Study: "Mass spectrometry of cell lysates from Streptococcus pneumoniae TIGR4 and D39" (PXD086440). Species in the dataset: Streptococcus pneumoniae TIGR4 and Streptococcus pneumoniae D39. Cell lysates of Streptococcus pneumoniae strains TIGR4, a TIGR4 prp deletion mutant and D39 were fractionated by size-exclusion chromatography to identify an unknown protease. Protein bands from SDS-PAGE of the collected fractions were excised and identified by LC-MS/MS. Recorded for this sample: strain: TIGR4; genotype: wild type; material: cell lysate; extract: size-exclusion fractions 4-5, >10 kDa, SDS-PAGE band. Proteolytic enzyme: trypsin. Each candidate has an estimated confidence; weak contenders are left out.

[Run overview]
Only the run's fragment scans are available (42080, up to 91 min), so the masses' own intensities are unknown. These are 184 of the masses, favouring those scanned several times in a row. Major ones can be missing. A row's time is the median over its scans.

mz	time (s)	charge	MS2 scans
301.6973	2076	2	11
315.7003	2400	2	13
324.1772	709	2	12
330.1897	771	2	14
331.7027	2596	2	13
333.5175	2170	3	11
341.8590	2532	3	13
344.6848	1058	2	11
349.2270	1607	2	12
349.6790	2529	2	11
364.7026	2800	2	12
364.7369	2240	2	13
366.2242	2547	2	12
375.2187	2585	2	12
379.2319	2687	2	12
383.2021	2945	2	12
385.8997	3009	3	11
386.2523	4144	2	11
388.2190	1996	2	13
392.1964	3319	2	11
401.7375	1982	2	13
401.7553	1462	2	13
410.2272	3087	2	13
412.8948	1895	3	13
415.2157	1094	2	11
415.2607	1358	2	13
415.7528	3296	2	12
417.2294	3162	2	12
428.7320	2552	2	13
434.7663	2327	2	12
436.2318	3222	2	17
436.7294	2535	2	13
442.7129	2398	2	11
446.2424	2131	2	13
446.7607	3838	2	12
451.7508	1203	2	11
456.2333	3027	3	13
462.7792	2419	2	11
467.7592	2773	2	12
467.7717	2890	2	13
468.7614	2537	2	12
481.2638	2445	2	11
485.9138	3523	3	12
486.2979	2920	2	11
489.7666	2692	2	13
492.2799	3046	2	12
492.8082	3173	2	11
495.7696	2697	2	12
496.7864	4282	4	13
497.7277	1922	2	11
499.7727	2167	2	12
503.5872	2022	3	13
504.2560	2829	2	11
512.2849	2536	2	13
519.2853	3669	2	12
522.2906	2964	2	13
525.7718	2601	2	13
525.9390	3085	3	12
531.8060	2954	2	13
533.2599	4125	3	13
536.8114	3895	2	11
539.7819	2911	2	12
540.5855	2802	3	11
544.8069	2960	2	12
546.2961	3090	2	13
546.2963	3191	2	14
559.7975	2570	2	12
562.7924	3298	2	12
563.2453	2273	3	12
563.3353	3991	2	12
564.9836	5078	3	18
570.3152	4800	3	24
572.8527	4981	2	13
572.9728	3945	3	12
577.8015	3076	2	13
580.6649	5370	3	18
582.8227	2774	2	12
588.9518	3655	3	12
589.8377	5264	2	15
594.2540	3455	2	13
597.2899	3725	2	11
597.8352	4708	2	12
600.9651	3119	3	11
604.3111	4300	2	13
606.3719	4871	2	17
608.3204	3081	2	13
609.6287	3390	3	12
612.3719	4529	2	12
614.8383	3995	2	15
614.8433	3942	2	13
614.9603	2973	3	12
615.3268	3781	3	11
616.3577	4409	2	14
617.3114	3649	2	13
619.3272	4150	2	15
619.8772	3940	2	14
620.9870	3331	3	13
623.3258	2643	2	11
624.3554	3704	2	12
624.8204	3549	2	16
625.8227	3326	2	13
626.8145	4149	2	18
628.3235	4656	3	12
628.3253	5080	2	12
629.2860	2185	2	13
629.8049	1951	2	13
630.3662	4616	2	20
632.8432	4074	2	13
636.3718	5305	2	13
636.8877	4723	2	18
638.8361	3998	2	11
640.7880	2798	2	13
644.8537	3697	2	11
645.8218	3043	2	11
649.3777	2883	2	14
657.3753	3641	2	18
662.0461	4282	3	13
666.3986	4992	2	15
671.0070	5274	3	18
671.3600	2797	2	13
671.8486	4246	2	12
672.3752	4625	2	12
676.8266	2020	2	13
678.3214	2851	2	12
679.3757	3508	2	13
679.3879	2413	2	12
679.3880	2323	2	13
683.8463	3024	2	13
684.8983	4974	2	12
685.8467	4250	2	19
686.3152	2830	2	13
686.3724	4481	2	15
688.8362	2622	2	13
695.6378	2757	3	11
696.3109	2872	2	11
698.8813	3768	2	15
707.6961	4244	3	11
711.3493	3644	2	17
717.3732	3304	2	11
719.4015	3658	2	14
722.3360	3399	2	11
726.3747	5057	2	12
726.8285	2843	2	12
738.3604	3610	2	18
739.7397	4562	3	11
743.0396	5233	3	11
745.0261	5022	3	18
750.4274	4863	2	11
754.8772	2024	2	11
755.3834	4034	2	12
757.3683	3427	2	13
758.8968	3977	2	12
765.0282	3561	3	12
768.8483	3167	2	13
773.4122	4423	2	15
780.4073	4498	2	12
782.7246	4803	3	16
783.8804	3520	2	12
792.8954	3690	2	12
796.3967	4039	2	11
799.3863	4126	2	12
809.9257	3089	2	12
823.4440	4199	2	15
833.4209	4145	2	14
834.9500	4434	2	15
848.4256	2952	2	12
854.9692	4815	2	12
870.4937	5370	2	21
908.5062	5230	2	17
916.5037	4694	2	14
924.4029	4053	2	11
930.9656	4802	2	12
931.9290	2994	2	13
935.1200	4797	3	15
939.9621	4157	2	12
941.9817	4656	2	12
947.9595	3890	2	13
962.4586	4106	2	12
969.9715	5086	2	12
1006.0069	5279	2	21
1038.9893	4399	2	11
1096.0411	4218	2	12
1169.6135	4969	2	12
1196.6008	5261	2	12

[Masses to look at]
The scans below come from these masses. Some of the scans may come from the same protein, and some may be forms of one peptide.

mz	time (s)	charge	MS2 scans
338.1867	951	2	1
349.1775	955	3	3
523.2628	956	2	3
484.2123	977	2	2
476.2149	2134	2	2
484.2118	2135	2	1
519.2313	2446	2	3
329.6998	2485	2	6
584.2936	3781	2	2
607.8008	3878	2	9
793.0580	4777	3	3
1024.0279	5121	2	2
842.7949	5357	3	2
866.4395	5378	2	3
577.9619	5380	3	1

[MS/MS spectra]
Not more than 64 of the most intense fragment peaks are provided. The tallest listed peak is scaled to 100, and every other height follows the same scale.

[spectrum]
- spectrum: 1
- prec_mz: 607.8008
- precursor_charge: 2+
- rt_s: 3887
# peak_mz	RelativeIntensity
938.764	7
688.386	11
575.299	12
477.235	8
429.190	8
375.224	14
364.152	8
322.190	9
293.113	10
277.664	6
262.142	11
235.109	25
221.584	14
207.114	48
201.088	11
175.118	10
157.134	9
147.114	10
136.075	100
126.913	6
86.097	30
Suggested sequence: YAEYLAELDK, probability 0.99
From: Exodeoxyribonuclease (exoA, P0A2X3)
What each peak is:
- imm. L/I, 86.097
- imm. Y, 136.075
- y1, 147.114
- internal-AE, 201.088
- a2, 207.114
- b2, 235.109
- y2, 262.142
- internal-EY, 293.113
- b3, 364.152
- y3, 375.224
- internal-AEYL, 477.235
- y5, 575.299
- y6, 688.386

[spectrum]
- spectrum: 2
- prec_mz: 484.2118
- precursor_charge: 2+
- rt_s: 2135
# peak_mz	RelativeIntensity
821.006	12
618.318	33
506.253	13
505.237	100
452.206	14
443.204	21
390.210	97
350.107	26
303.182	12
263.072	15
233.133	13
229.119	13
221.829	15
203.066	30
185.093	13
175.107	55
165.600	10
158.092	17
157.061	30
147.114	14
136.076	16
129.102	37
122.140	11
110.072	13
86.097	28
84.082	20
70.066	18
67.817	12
Suggested sequence: SDM[+15.9949]IDSGAR, probability 0.99
From: Exodeoxyribonuclease (exoA, P0A2X3)
What each peak is:
- imm. L/I, 86.097
- y1-NH3, 158.092
- b2, 203.066
- internal-ID, 229.119
- internal-DM[+15.9949], 263.072
- y3, 303.182
- b3, 350.107
- y4, 390.210
- y5, 505.237
- y6, 618.318

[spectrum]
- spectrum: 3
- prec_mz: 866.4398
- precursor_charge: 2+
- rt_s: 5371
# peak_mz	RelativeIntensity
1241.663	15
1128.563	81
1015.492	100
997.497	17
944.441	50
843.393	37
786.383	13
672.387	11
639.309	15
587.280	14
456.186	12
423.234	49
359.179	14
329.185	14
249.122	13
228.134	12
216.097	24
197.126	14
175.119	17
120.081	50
Suggested sequence: AGFTNLLATGFTDTFR, probability 0.99
From: Exodeoxyribonuclease (exoA, P0A2X3)
What each peak is:
- imm. F, 120.081
- y1, 175.119
- internal-TN, 216.097
- internal-NL, 228.134
- internal-FT, 249.122
- y3, 423.234
- b6-NH3, 587.280
- y5, 639.309
- y6, 786.383
- y7, 843.393
- y8, 944.441
- y9, 1015.492
- y10, 1128.563
- y11, 1241.663

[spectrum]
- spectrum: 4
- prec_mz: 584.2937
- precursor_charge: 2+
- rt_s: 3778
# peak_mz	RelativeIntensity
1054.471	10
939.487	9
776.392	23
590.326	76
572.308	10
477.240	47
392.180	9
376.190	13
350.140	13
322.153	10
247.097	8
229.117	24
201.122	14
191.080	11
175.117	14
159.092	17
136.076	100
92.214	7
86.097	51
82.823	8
Suggested sequence: IDYWLTSNR, probability 0.99
From: Exodeoxyribonuclease (exoA, P0A2X3)
What each peak is:
- imm. L/I, 86.097
- imm. Y, 136.076
- imm. W, 159.092
- y1, 175.117
- a2, 201.122
- b2, 229.117
- y3, 376.190
- b3, 392.180
- y4, 477.240
- y5-H2O, 572.308
- y5, 590.326
- y6, 776.392
- y7, 939.487

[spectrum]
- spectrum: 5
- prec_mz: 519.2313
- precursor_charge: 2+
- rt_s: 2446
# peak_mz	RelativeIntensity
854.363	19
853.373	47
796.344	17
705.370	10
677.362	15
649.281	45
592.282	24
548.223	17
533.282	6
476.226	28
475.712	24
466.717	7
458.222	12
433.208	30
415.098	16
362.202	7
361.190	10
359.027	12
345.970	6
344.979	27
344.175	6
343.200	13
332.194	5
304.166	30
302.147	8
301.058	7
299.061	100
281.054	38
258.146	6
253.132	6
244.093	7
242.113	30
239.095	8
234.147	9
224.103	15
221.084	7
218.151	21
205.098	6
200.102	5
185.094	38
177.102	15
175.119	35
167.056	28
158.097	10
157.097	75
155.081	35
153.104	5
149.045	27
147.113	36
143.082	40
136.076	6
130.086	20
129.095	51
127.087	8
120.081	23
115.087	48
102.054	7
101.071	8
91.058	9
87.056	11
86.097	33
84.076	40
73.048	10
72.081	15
Suggested sequence: SPGFTDEER, probability 0.99
From: Exodeoxyribonuclease (exoA, P0A2X3)
What each peak is:
- imm. E, 102.054
- imm. F, 120.081
- a2, 157.097
- y1, 175.119
- b2, 185.094
- b3-H2O, 224.103
- b3, 242.113
- y2, 304.166
- y3, 433.208
- y8-H2O^2+, 466.717
- y8^2+, 475.712
- y4, 548.223
- y5, 649.281
- y6, 796.344
- y7, 853.373

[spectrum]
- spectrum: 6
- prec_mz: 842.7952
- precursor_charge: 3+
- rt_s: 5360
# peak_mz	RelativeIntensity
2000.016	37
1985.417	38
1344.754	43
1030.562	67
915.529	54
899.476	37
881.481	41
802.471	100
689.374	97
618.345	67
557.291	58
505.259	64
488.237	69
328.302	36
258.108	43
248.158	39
Suggested sequence: LSQEVLQTLVAENADIIAIQETK, probability 0.90
From: Exodeoxyribonuclease (exoA, P0A2X3)
What each peak is:
- y2, 248.158
- internal-QE, 258.108
- y4-NH3, 488.237
- y4, 505.259
- b5, 557.291
- y5, 618.345
- y6, 689.374
- y7, 802.471
- b8-H2O, 881.481
- b8, 899.476
- y8, 915.529
- y9, 1030.562

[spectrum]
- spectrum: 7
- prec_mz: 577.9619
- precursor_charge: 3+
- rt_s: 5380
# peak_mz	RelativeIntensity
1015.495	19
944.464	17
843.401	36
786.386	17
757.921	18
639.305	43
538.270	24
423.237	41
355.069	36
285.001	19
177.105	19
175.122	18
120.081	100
The same neutral mass as scan 3, in a different charge state and at about the same time. The peaks in common include scan 3's y1, y3, y5, y6, y7 and y9.
Suggested sequence: AGFTNLLATGFTDTFR, probability 0.99
From: Exodeoxyribonuclease (exoA, P0A2X3)
What each peak is:
- imm. F, 120.081
- y1, 175.122
- y3, 423.237
- y4, 538.270
- y5, 639.305
- y6, 786.386
- y7, 843.401
- y8, 944.464
- y9, 1015.495

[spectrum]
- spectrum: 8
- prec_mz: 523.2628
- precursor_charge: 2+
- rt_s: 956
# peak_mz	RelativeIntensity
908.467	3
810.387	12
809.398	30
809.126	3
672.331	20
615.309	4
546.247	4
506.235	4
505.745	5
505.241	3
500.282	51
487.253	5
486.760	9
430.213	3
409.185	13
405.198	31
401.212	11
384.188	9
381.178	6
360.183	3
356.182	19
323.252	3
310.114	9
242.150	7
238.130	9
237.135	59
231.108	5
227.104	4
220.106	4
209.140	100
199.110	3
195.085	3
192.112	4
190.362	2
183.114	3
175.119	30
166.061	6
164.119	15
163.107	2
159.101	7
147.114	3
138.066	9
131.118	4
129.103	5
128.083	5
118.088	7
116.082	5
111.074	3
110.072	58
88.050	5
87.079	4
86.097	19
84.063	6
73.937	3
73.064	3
Suggested sequence: HVHGDVPER, probability 0.99
From: Exodeoxyribonuclease (exoA, P0A2X3)
What each peak is:
- imm. H, 110.072
- imm. H M+1, 111.074
- y1, 175.119
- internal-PE-CO, 199.110
- a2, 209.140
- internal-PE, 227.104
- b2, 237.135
- internal-HGD, 310.114
- b3-H2O, 356.182
- y3-NH3, 384.188
- y3, 401.212
- y7^2+, 405.198
- internal-VHGD, 409.185
- y4, 500.282
- b5, 546.247
- y5, 615.309
- y6, 672.331
- y7, 809.398
- y8, 908.467

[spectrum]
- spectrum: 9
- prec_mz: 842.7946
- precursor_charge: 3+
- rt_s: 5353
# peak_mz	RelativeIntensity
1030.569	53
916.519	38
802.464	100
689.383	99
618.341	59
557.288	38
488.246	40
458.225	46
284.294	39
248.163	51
The same precursor as scan 6 and at about the same time. Shared peaks include scan 6's b5, y2, y5, y6, y7 and y9.
Suggested sequence: LSQEVLQTLVAENADIIAIQETK, probability 0.90
From: Exodeoxyribonuclease (exoA, P0A2X3)
What each peak is:
- y2, 248.163
- b4, 458.225
- b5, 557.288
- y5, 618.341
- y6, 689.383
- y7, 802.464
- y9, 1030.569

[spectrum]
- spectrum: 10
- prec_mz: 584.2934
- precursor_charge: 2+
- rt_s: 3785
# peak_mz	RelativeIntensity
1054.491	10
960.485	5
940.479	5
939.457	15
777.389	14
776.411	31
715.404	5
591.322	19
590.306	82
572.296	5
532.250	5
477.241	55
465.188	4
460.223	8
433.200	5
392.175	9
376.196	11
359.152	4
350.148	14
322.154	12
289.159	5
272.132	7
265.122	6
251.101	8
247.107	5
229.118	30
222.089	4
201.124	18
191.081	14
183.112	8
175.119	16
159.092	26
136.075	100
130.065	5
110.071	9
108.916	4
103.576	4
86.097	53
Same precursor as scan 4 and at about the same time. Shared peaks include that scan's b2, b3, y1, y3 and y4.
Suggested sequence: IDYWLTSNR, probability 0.99
From: Exodeoxyribonuclease (exoA, P0A2X3)
What each peak is:
- imm. L/I, 86.097
- imm. Y, 136.075
- imm. W, 159.092
- y1, 175.119
- a2, 201.124
- b2, 229.118
- y2-NH3, 272.132
- y2, 289.159
- internal-YW-CO, 322.154
- internal-YW, 350.148
- y3, 376.196
- b3, 392.175
- y4-NH3, 460.223
- y4, 477.241
- y6, 776.411
- y7, 939.457
- y8, 1054.491

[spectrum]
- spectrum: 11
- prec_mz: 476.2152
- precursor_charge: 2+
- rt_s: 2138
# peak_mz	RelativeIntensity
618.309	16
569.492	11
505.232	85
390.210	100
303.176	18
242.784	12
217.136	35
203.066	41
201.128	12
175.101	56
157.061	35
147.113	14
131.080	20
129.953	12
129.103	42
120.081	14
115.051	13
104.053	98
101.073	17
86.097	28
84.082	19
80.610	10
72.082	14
Compared with scan 2, this peptide measures about 15.99 Da lighter. Recurring here: that scan's b2, y3, y4, y5 and y6.
Suggested sequence: SDMIDSGAR, probability 0.99
From: Exodeoxyribonuclease (exoA, P0A2X3)
What each peak is:
- imm. L/I, 86.097
- imm. M, 104.053
- b2, 203.066
- y3, 303.176
- y4, 390.210
- y5, 505.232
- y6, 618.309

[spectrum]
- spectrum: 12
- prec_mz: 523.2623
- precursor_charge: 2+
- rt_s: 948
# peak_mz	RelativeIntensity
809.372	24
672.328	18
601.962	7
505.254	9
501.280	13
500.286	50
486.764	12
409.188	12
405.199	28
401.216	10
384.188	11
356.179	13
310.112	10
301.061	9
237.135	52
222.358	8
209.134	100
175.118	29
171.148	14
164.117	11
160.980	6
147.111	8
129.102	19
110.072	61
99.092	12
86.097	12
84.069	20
The same precursor as scan 8 and at about the same time. Shared peaks include scan 8's b2, y1, y3, y4, y6 and y7^2+.
Suggested sequence: HVHGDVPER, probability 0.99
From: Exodeoxyribonuclease (exoA, P0A2X3)
What each peak is:
- imm. H, 110.072
- y1, 175.118
- b2, 237.135
- b3-H2O, 356.179
- y3-NH3, 384.188
- y3, 401.216
- y7^2+, 405.199
- y4, 500.286
- y6, 672.328

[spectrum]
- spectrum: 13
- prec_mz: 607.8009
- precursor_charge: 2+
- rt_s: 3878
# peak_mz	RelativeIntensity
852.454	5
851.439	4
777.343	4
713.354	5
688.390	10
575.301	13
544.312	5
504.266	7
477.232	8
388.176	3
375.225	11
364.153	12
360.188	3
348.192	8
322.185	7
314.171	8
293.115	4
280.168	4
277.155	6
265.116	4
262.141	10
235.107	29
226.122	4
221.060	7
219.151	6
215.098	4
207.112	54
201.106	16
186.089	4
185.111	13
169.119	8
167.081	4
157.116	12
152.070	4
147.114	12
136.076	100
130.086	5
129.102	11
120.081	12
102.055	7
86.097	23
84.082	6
Same precursor as scan 1 and at about the same time. Recurring here: scan 1's b2, b3, y1, y2, y3, y5 and y6.
Suggested sequence: YAEYLAELDK, probability 0.99
From: Exodeoxyribonuclease (exoA, P0A2X3)
What each peak is:
- imm. K-NH3, 84.082
- imm. L/I, 86.097
- imm. E, 102.055
- y1-H2O, 129.102
- y1-NH3, 130.086
- imm. Y, 136.076
- y1, 147.114
- a2, 207.112
- b2, 235.107
- y2, 262.141
- internal-YL, 277.155
- internal-EY, 293.115
- internal-LAE, 314.171
- internal-YLA, 348.192
- b3, 364.153
- y3, 375.225
- internal-AEYL, 477.232
- y4, 504.266
- y5, 575.301
- y6, 688.390
- y7, 851.439

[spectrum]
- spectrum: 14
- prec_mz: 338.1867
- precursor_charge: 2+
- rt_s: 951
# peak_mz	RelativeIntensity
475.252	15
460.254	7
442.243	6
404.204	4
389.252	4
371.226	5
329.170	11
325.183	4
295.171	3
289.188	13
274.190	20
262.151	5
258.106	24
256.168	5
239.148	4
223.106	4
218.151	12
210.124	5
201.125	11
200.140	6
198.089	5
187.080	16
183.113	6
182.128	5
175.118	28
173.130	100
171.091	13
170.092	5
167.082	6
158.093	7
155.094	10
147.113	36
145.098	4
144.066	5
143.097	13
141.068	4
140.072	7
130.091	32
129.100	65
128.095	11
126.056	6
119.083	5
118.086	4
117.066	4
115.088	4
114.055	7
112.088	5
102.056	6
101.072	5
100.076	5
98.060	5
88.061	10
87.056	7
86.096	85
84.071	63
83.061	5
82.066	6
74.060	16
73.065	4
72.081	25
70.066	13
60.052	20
Suggested sequence: SIADAAK, probability 0.55
From: Amino acid ABC transporter, ATP-binding protein (SPD_1289, A0A0H2ZQE6), if the peptide is right
What each peak is:
- imm. L/I, 86.096
- y1, 147.113
- a2, 173.130
- b2-H2O, 183.113
- y2-H2O, 200.140
- b2, 201.125
- y2, 218.151
- y3, 289.188
- y5, 475.252

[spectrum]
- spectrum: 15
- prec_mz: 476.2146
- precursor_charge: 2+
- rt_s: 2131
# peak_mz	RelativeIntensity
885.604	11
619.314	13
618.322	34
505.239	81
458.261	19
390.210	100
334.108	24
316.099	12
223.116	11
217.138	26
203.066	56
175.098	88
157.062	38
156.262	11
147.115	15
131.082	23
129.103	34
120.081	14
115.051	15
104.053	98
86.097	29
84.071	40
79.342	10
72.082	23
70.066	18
Same precursor as scan 11 and at about the same time. Recurring here: scan 11's b2, y4, y5 and y6.
Suggested sequence: SDMIDSGAR, probability 0.99
From: Exodeoxyribonuclease (exoA, P0A2X3)
What each peak is:
- imm. L/I, 86.097
- imm. M, 104.053
- b2, 203.066
- b3-H2O, 316.099
- b3, 334.108
- y4, 390.210
- y5, 505.239
- y6, 618.322

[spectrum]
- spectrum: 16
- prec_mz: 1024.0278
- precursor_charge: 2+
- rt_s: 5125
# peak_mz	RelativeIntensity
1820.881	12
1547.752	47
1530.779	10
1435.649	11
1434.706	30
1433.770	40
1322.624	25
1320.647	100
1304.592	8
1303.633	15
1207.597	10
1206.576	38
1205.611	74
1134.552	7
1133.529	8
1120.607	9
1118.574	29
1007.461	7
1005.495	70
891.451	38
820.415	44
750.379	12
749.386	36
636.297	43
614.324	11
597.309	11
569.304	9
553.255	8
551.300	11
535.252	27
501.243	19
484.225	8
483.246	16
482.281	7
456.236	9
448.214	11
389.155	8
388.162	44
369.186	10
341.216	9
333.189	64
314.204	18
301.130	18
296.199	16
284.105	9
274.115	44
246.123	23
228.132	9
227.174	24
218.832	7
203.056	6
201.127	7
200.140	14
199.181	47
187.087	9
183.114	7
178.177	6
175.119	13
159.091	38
Suggested sequence: LISWNIDSLNAALTSDSAR, probability 0.99
From: Exodeoxyribonuclease (exoA, P0A2X3)
What each peak is:
- imm. W, 159.091
- y1, 175.119
- a2, 199.181
- internal-NI-CO, 200.140
- b2, 227.174
- internal-NI, 228.132
- b3-H2O, 296.199
- internal-WN, 301.130
- b3, 314.204
- y3, 333.189
- internal-SWN, 388.162
- y4, 448.214
- b4-H2O, 482.281
- internal-ISWN, 501.243
- y5, 535.252
- b5-NH3, 597.309
- b5, 614.324
- y6, 636.297
- y7, 749.386
- y8, 820.415
- y9, 891.451
- y10, 1005.495
- y11, 1118.574
- y12, 1205.611
- y13-NH3, 1303.633
- y13, 1320.647
- y15, 1547.752
- y17, 1820.881

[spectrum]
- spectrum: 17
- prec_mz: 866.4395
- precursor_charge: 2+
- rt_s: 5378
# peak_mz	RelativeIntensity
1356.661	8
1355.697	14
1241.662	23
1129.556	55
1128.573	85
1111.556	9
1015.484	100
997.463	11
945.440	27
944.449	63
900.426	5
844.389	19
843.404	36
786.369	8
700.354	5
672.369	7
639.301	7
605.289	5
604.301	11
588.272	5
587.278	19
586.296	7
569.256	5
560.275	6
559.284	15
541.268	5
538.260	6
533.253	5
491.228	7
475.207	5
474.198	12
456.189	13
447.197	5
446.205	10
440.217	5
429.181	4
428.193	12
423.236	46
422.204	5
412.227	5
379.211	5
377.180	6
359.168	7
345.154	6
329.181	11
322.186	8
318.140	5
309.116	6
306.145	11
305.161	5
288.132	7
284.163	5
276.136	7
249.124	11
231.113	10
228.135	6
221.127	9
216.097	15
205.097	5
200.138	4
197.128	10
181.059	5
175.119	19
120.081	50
The same neutral mass as scan 7, in a different charge state and at about the same time. Recurring here: scan 7's y1, y3, y4, y5, y6, y7, y8 and y9.
Suggested sequence: AGFTNLLATGFTDTFR, probability 0.99
From: Exodeoxyribonuclease (exoA, P0A2X3)
What each peak is:
- imm. F, 120.081
- y1, 175.119
- internal-NL-CO, 200.138
- internal-GF, 205.097
- internal-TN, 216.097
- internal-FT-CO, 221.127
- internal-NL, 228.135
- internal-FT-H2O, 231.113
- internal-FT, 249.124
- b3, 276.136
- internal-GFT-H2O, 288.132
- y2-NH3, 305.161
- internal-GFT, 306.145
- y2, 322.186
- internal-TNL, 329.181
- b4-H2O, 359.168
- b4, 377.180
- y3, 423.236
- b5-NH3, 474.198
- b5, 491.228
- y4, 538.260
- b6-H2O, 586.296
- b6-NH3, 587.278
- b6, 604.301
- y5, 639.301
- b7-NH3, 700.354
- y6, 786.369
- y7, 843.404
- y8, 944.449
- y9-H2O, 997.463
- y9, 1015.484
- y10-NH3, 1111.556
- y10, 1128.573
- y11, 1241.662
- y12, 1355.697

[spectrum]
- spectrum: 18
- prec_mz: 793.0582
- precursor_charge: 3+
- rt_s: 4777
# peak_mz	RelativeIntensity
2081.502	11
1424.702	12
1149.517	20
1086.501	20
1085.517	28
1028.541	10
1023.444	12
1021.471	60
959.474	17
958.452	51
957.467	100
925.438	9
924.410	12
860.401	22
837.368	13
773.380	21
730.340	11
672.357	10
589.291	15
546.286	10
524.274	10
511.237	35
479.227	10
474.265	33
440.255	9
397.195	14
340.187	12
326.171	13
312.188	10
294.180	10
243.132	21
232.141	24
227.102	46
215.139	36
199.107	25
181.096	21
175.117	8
Suggested sequence: ELTPTVTFPEIGAPSTM[+15.9949]DLEGR, probability 0.80; else ELTPTISFPEIGAPSTM[+15.9949]DLEGR, probability 0.10
The fragments do not clearly separate these candidates.
What each peak is, taking the likeliest candidate:
- y1, 175.117
- y3^2+, 181.096
- internal-TP, 199.107
- a2, 215.139
- internal-PE, 227.102
- y2, 232.141
- b2, 243.132
- internal-LTP-H2O, 294.180
- internal-LTP, 312.188
- b3-H2O, 326.171
- internal-PEI, 340.187
- y4, 474.265
- y9^2+, 511.237
- b5-H2O, 524.274
- y5, 589.291
- y7-CH4SO, 773.380
- y7, 837.368
- y16-NH3^2+, 860.401
- y8, 924.410
- y9, 1021.471
- y11-CH4SO, 1085.517
- y11, 1149.517
- y14-CH4SO, 1424.702

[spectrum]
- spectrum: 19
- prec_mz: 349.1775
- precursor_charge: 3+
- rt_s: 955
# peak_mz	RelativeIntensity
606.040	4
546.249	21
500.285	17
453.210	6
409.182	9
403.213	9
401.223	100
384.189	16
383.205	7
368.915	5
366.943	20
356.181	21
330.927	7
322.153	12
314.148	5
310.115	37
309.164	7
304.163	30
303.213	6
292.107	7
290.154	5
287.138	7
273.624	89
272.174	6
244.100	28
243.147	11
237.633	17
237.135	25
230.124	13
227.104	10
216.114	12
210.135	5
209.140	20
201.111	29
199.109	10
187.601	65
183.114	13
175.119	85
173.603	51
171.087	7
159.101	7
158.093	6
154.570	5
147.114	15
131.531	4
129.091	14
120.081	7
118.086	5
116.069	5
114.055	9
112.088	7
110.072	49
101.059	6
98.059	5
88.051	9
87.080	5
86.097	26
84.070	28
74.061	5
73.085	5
The same neutral mass as scan 8, at another charge and at about the same time. Recurring here: that scan's b2, b5, y1 and y4.
Suggested sequence: HVHGDVPER, probability 0.99
From: Exodeoxyribonuclease (exoA, P0A2X3)
What each peak is:
- imm. H, 110.072
- imm. R-NH3, 112.088
- y1-NH3, 158.093
- y1, 175.119
- b3^2+, 187.601
- internal-PE-CO, 199.109
- y3^2+, 201.111
- a2, 209.140
- b4^2+, 216.114
- internal-PE, 227.104
- b2, 237.135
- b5^2+, 273.624
- y2-NH3, 287.138
- y2, 304.163
- internal-HGD, 310.115
- b6-H2O^2+, 314.148
- b3-H2O, 356.181
- y3-H2O, 383.205
- y3-NH3, 384.189
- internal-VHGD, 409.182
- y4, 500.285
- b5, 546.249

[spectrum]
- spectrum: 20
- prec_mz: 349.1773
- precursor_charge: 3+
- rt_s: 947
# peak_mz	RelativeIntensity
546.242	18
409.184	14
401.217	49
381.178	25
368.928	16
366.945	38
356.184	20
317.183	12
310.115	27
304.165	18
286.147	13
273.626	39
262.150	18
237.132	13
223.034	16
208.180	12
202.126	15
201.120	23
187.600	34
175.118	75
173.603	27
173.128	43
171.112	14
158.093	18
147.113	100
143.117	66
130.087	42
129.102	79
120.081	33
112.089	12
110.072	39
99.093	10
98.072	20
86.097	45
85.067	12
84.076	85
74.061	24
The same neutral mass as scan 12, in a different charge state and at about the same time. Recurring here: scan 12's b2, y1 and y3.
Suggested sequence: HVHGDVPER, probability 0.99
From: Exodeoxyribonuclease (exoA, P0A2X3)
What each peak is:
- imm. H, 110.072
- imm. R-NH3, 112.089
- y1-NH3, 158.093
- y1, 175.118
- b3^2+, 187.600
- b2, 237.132
- b5^2+, 273.626
- y2-H2O, 286.147
- y2, 304.165
- internal-HGD, 310.115
- b3-H2O, 356.184
- y3, 401.217
- internal-VHGD, 409.184
- b5, 546.242

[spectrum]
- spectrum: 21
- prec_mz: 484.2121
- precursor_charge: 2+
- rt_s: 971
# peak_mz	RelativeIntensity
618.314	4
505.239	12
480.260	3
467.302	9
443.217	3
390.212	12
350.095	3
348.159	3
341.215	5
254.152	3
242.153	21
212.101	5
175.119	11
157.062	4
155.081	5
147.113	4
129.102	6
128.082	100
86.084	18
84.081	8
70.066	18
The same precursor as scan 2, but 19 min earlier. Shared peaks include that scan's y4, y5 and y6.
Suggested sequence: SDM[+15.9949]IDSGAR, probability 0.99
From: Exodeoxyribonuclease (exoA, P0A2X3)
What each peak is:
- y1, 175.119
- b3, 350.095
- y4, 390.212
- y5, 505.239
- y6, 618.314

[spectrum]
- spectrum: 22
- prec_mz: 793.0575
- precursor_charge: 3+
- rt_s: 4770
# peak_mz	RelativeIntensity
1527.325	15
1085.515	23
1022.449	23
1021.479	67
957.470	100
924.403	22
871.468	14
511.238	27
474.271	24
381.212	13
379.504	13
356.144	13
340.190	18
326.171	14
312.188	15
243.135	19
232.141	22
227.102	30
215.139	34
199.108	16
Suggested sequence: ELTPTVTFPEIGAPSTM[+15.9949]DLEGR, probability 0.55; else ELTPTISFPEIGAPSTM[+15.9949]DLEGR, probability 0.05
The fragments do not clearly separate these candidates.
What each peak is, taking the likeliest candidate:
- internal-TP, 199.108
- a2, 215.139
- internal-PE, 227.102
- y2, 232.141
- b2, 243.135
- b3-H2O, 326.171
- internal-PEI, 340.190
- y4, 474.271
- y9^2+, 511.238
- b8-H2O, 871.468
- y8, 924.403
- y9-CH4SO, 957.470
- y9, 1021.479

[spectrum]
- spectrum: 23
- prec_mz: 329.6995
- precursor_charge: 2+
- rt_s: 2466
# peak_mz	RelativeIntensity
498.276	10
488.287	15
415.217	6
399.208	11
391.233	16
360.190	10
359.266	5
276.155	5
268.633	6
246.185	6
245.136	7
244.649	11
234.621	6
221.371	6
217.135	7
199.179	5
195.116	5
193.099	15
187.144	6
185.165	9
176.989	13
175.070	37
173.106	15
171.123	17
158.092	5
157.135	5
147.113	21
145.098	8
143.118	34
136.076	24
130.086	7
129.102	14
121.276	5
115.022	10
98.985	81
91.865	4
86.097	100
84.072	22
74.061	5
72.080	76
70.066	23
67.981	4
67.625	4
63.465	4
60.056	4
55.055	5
Suggested sequence: unknown

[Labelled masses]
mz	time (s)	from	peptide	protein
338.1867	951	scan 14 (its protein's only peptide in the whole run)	SIADAAK (uncertain)	Amino acid ABC transporter, ATP-binding protein (A0A0H2ZQE6), if the peptide is right (rests on one peptide)
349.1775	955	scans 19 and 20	HVHGDVPER	exoA
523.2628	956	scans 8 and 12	HVHGDVPER	exoA
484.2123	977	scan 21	SDM[+15.9949]IDSGAR	exoA
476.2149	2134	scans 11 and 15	SDMIDSGAR	exoA
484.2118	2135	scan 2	SDM[+15.9949]IDSGAR	exoA
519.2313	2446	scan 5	SPGFTDEER	exoA
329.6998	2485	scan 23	unlabelled	-
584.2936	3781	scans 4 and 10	IDYWLTSNR	exoA
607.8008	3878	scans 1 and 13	YAEYLAELDK	exoA
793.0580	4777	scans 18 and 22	ELTPTVTFPEIGAPSTM[+15.9949]DLEGR (uncertain)	-
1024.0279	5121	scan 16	LISWNIDSLNAALTSDSAR	exoA
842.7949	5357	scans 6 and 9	LSQEVLQTLVAENADIIAIQETK	exoA
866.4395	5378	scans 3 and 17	AGFTNLLATGFTDTFR	exoA
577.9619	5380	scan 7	AGFTNLLATGFTDTFR	exoA

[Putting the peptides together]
- Scans 1, 2, 3, 4, 5, 6, 7, 8, 9, 10, 11, 12, 13, 15, 16, 17, 19, 20 and 21: 8 peptides of Exodeoxyribonuclease (exoA, P0A2X3). These scans cover residues 3-21, 24-46, 149-158, 186-219, 239-247 and 255-263 of its 275 residues.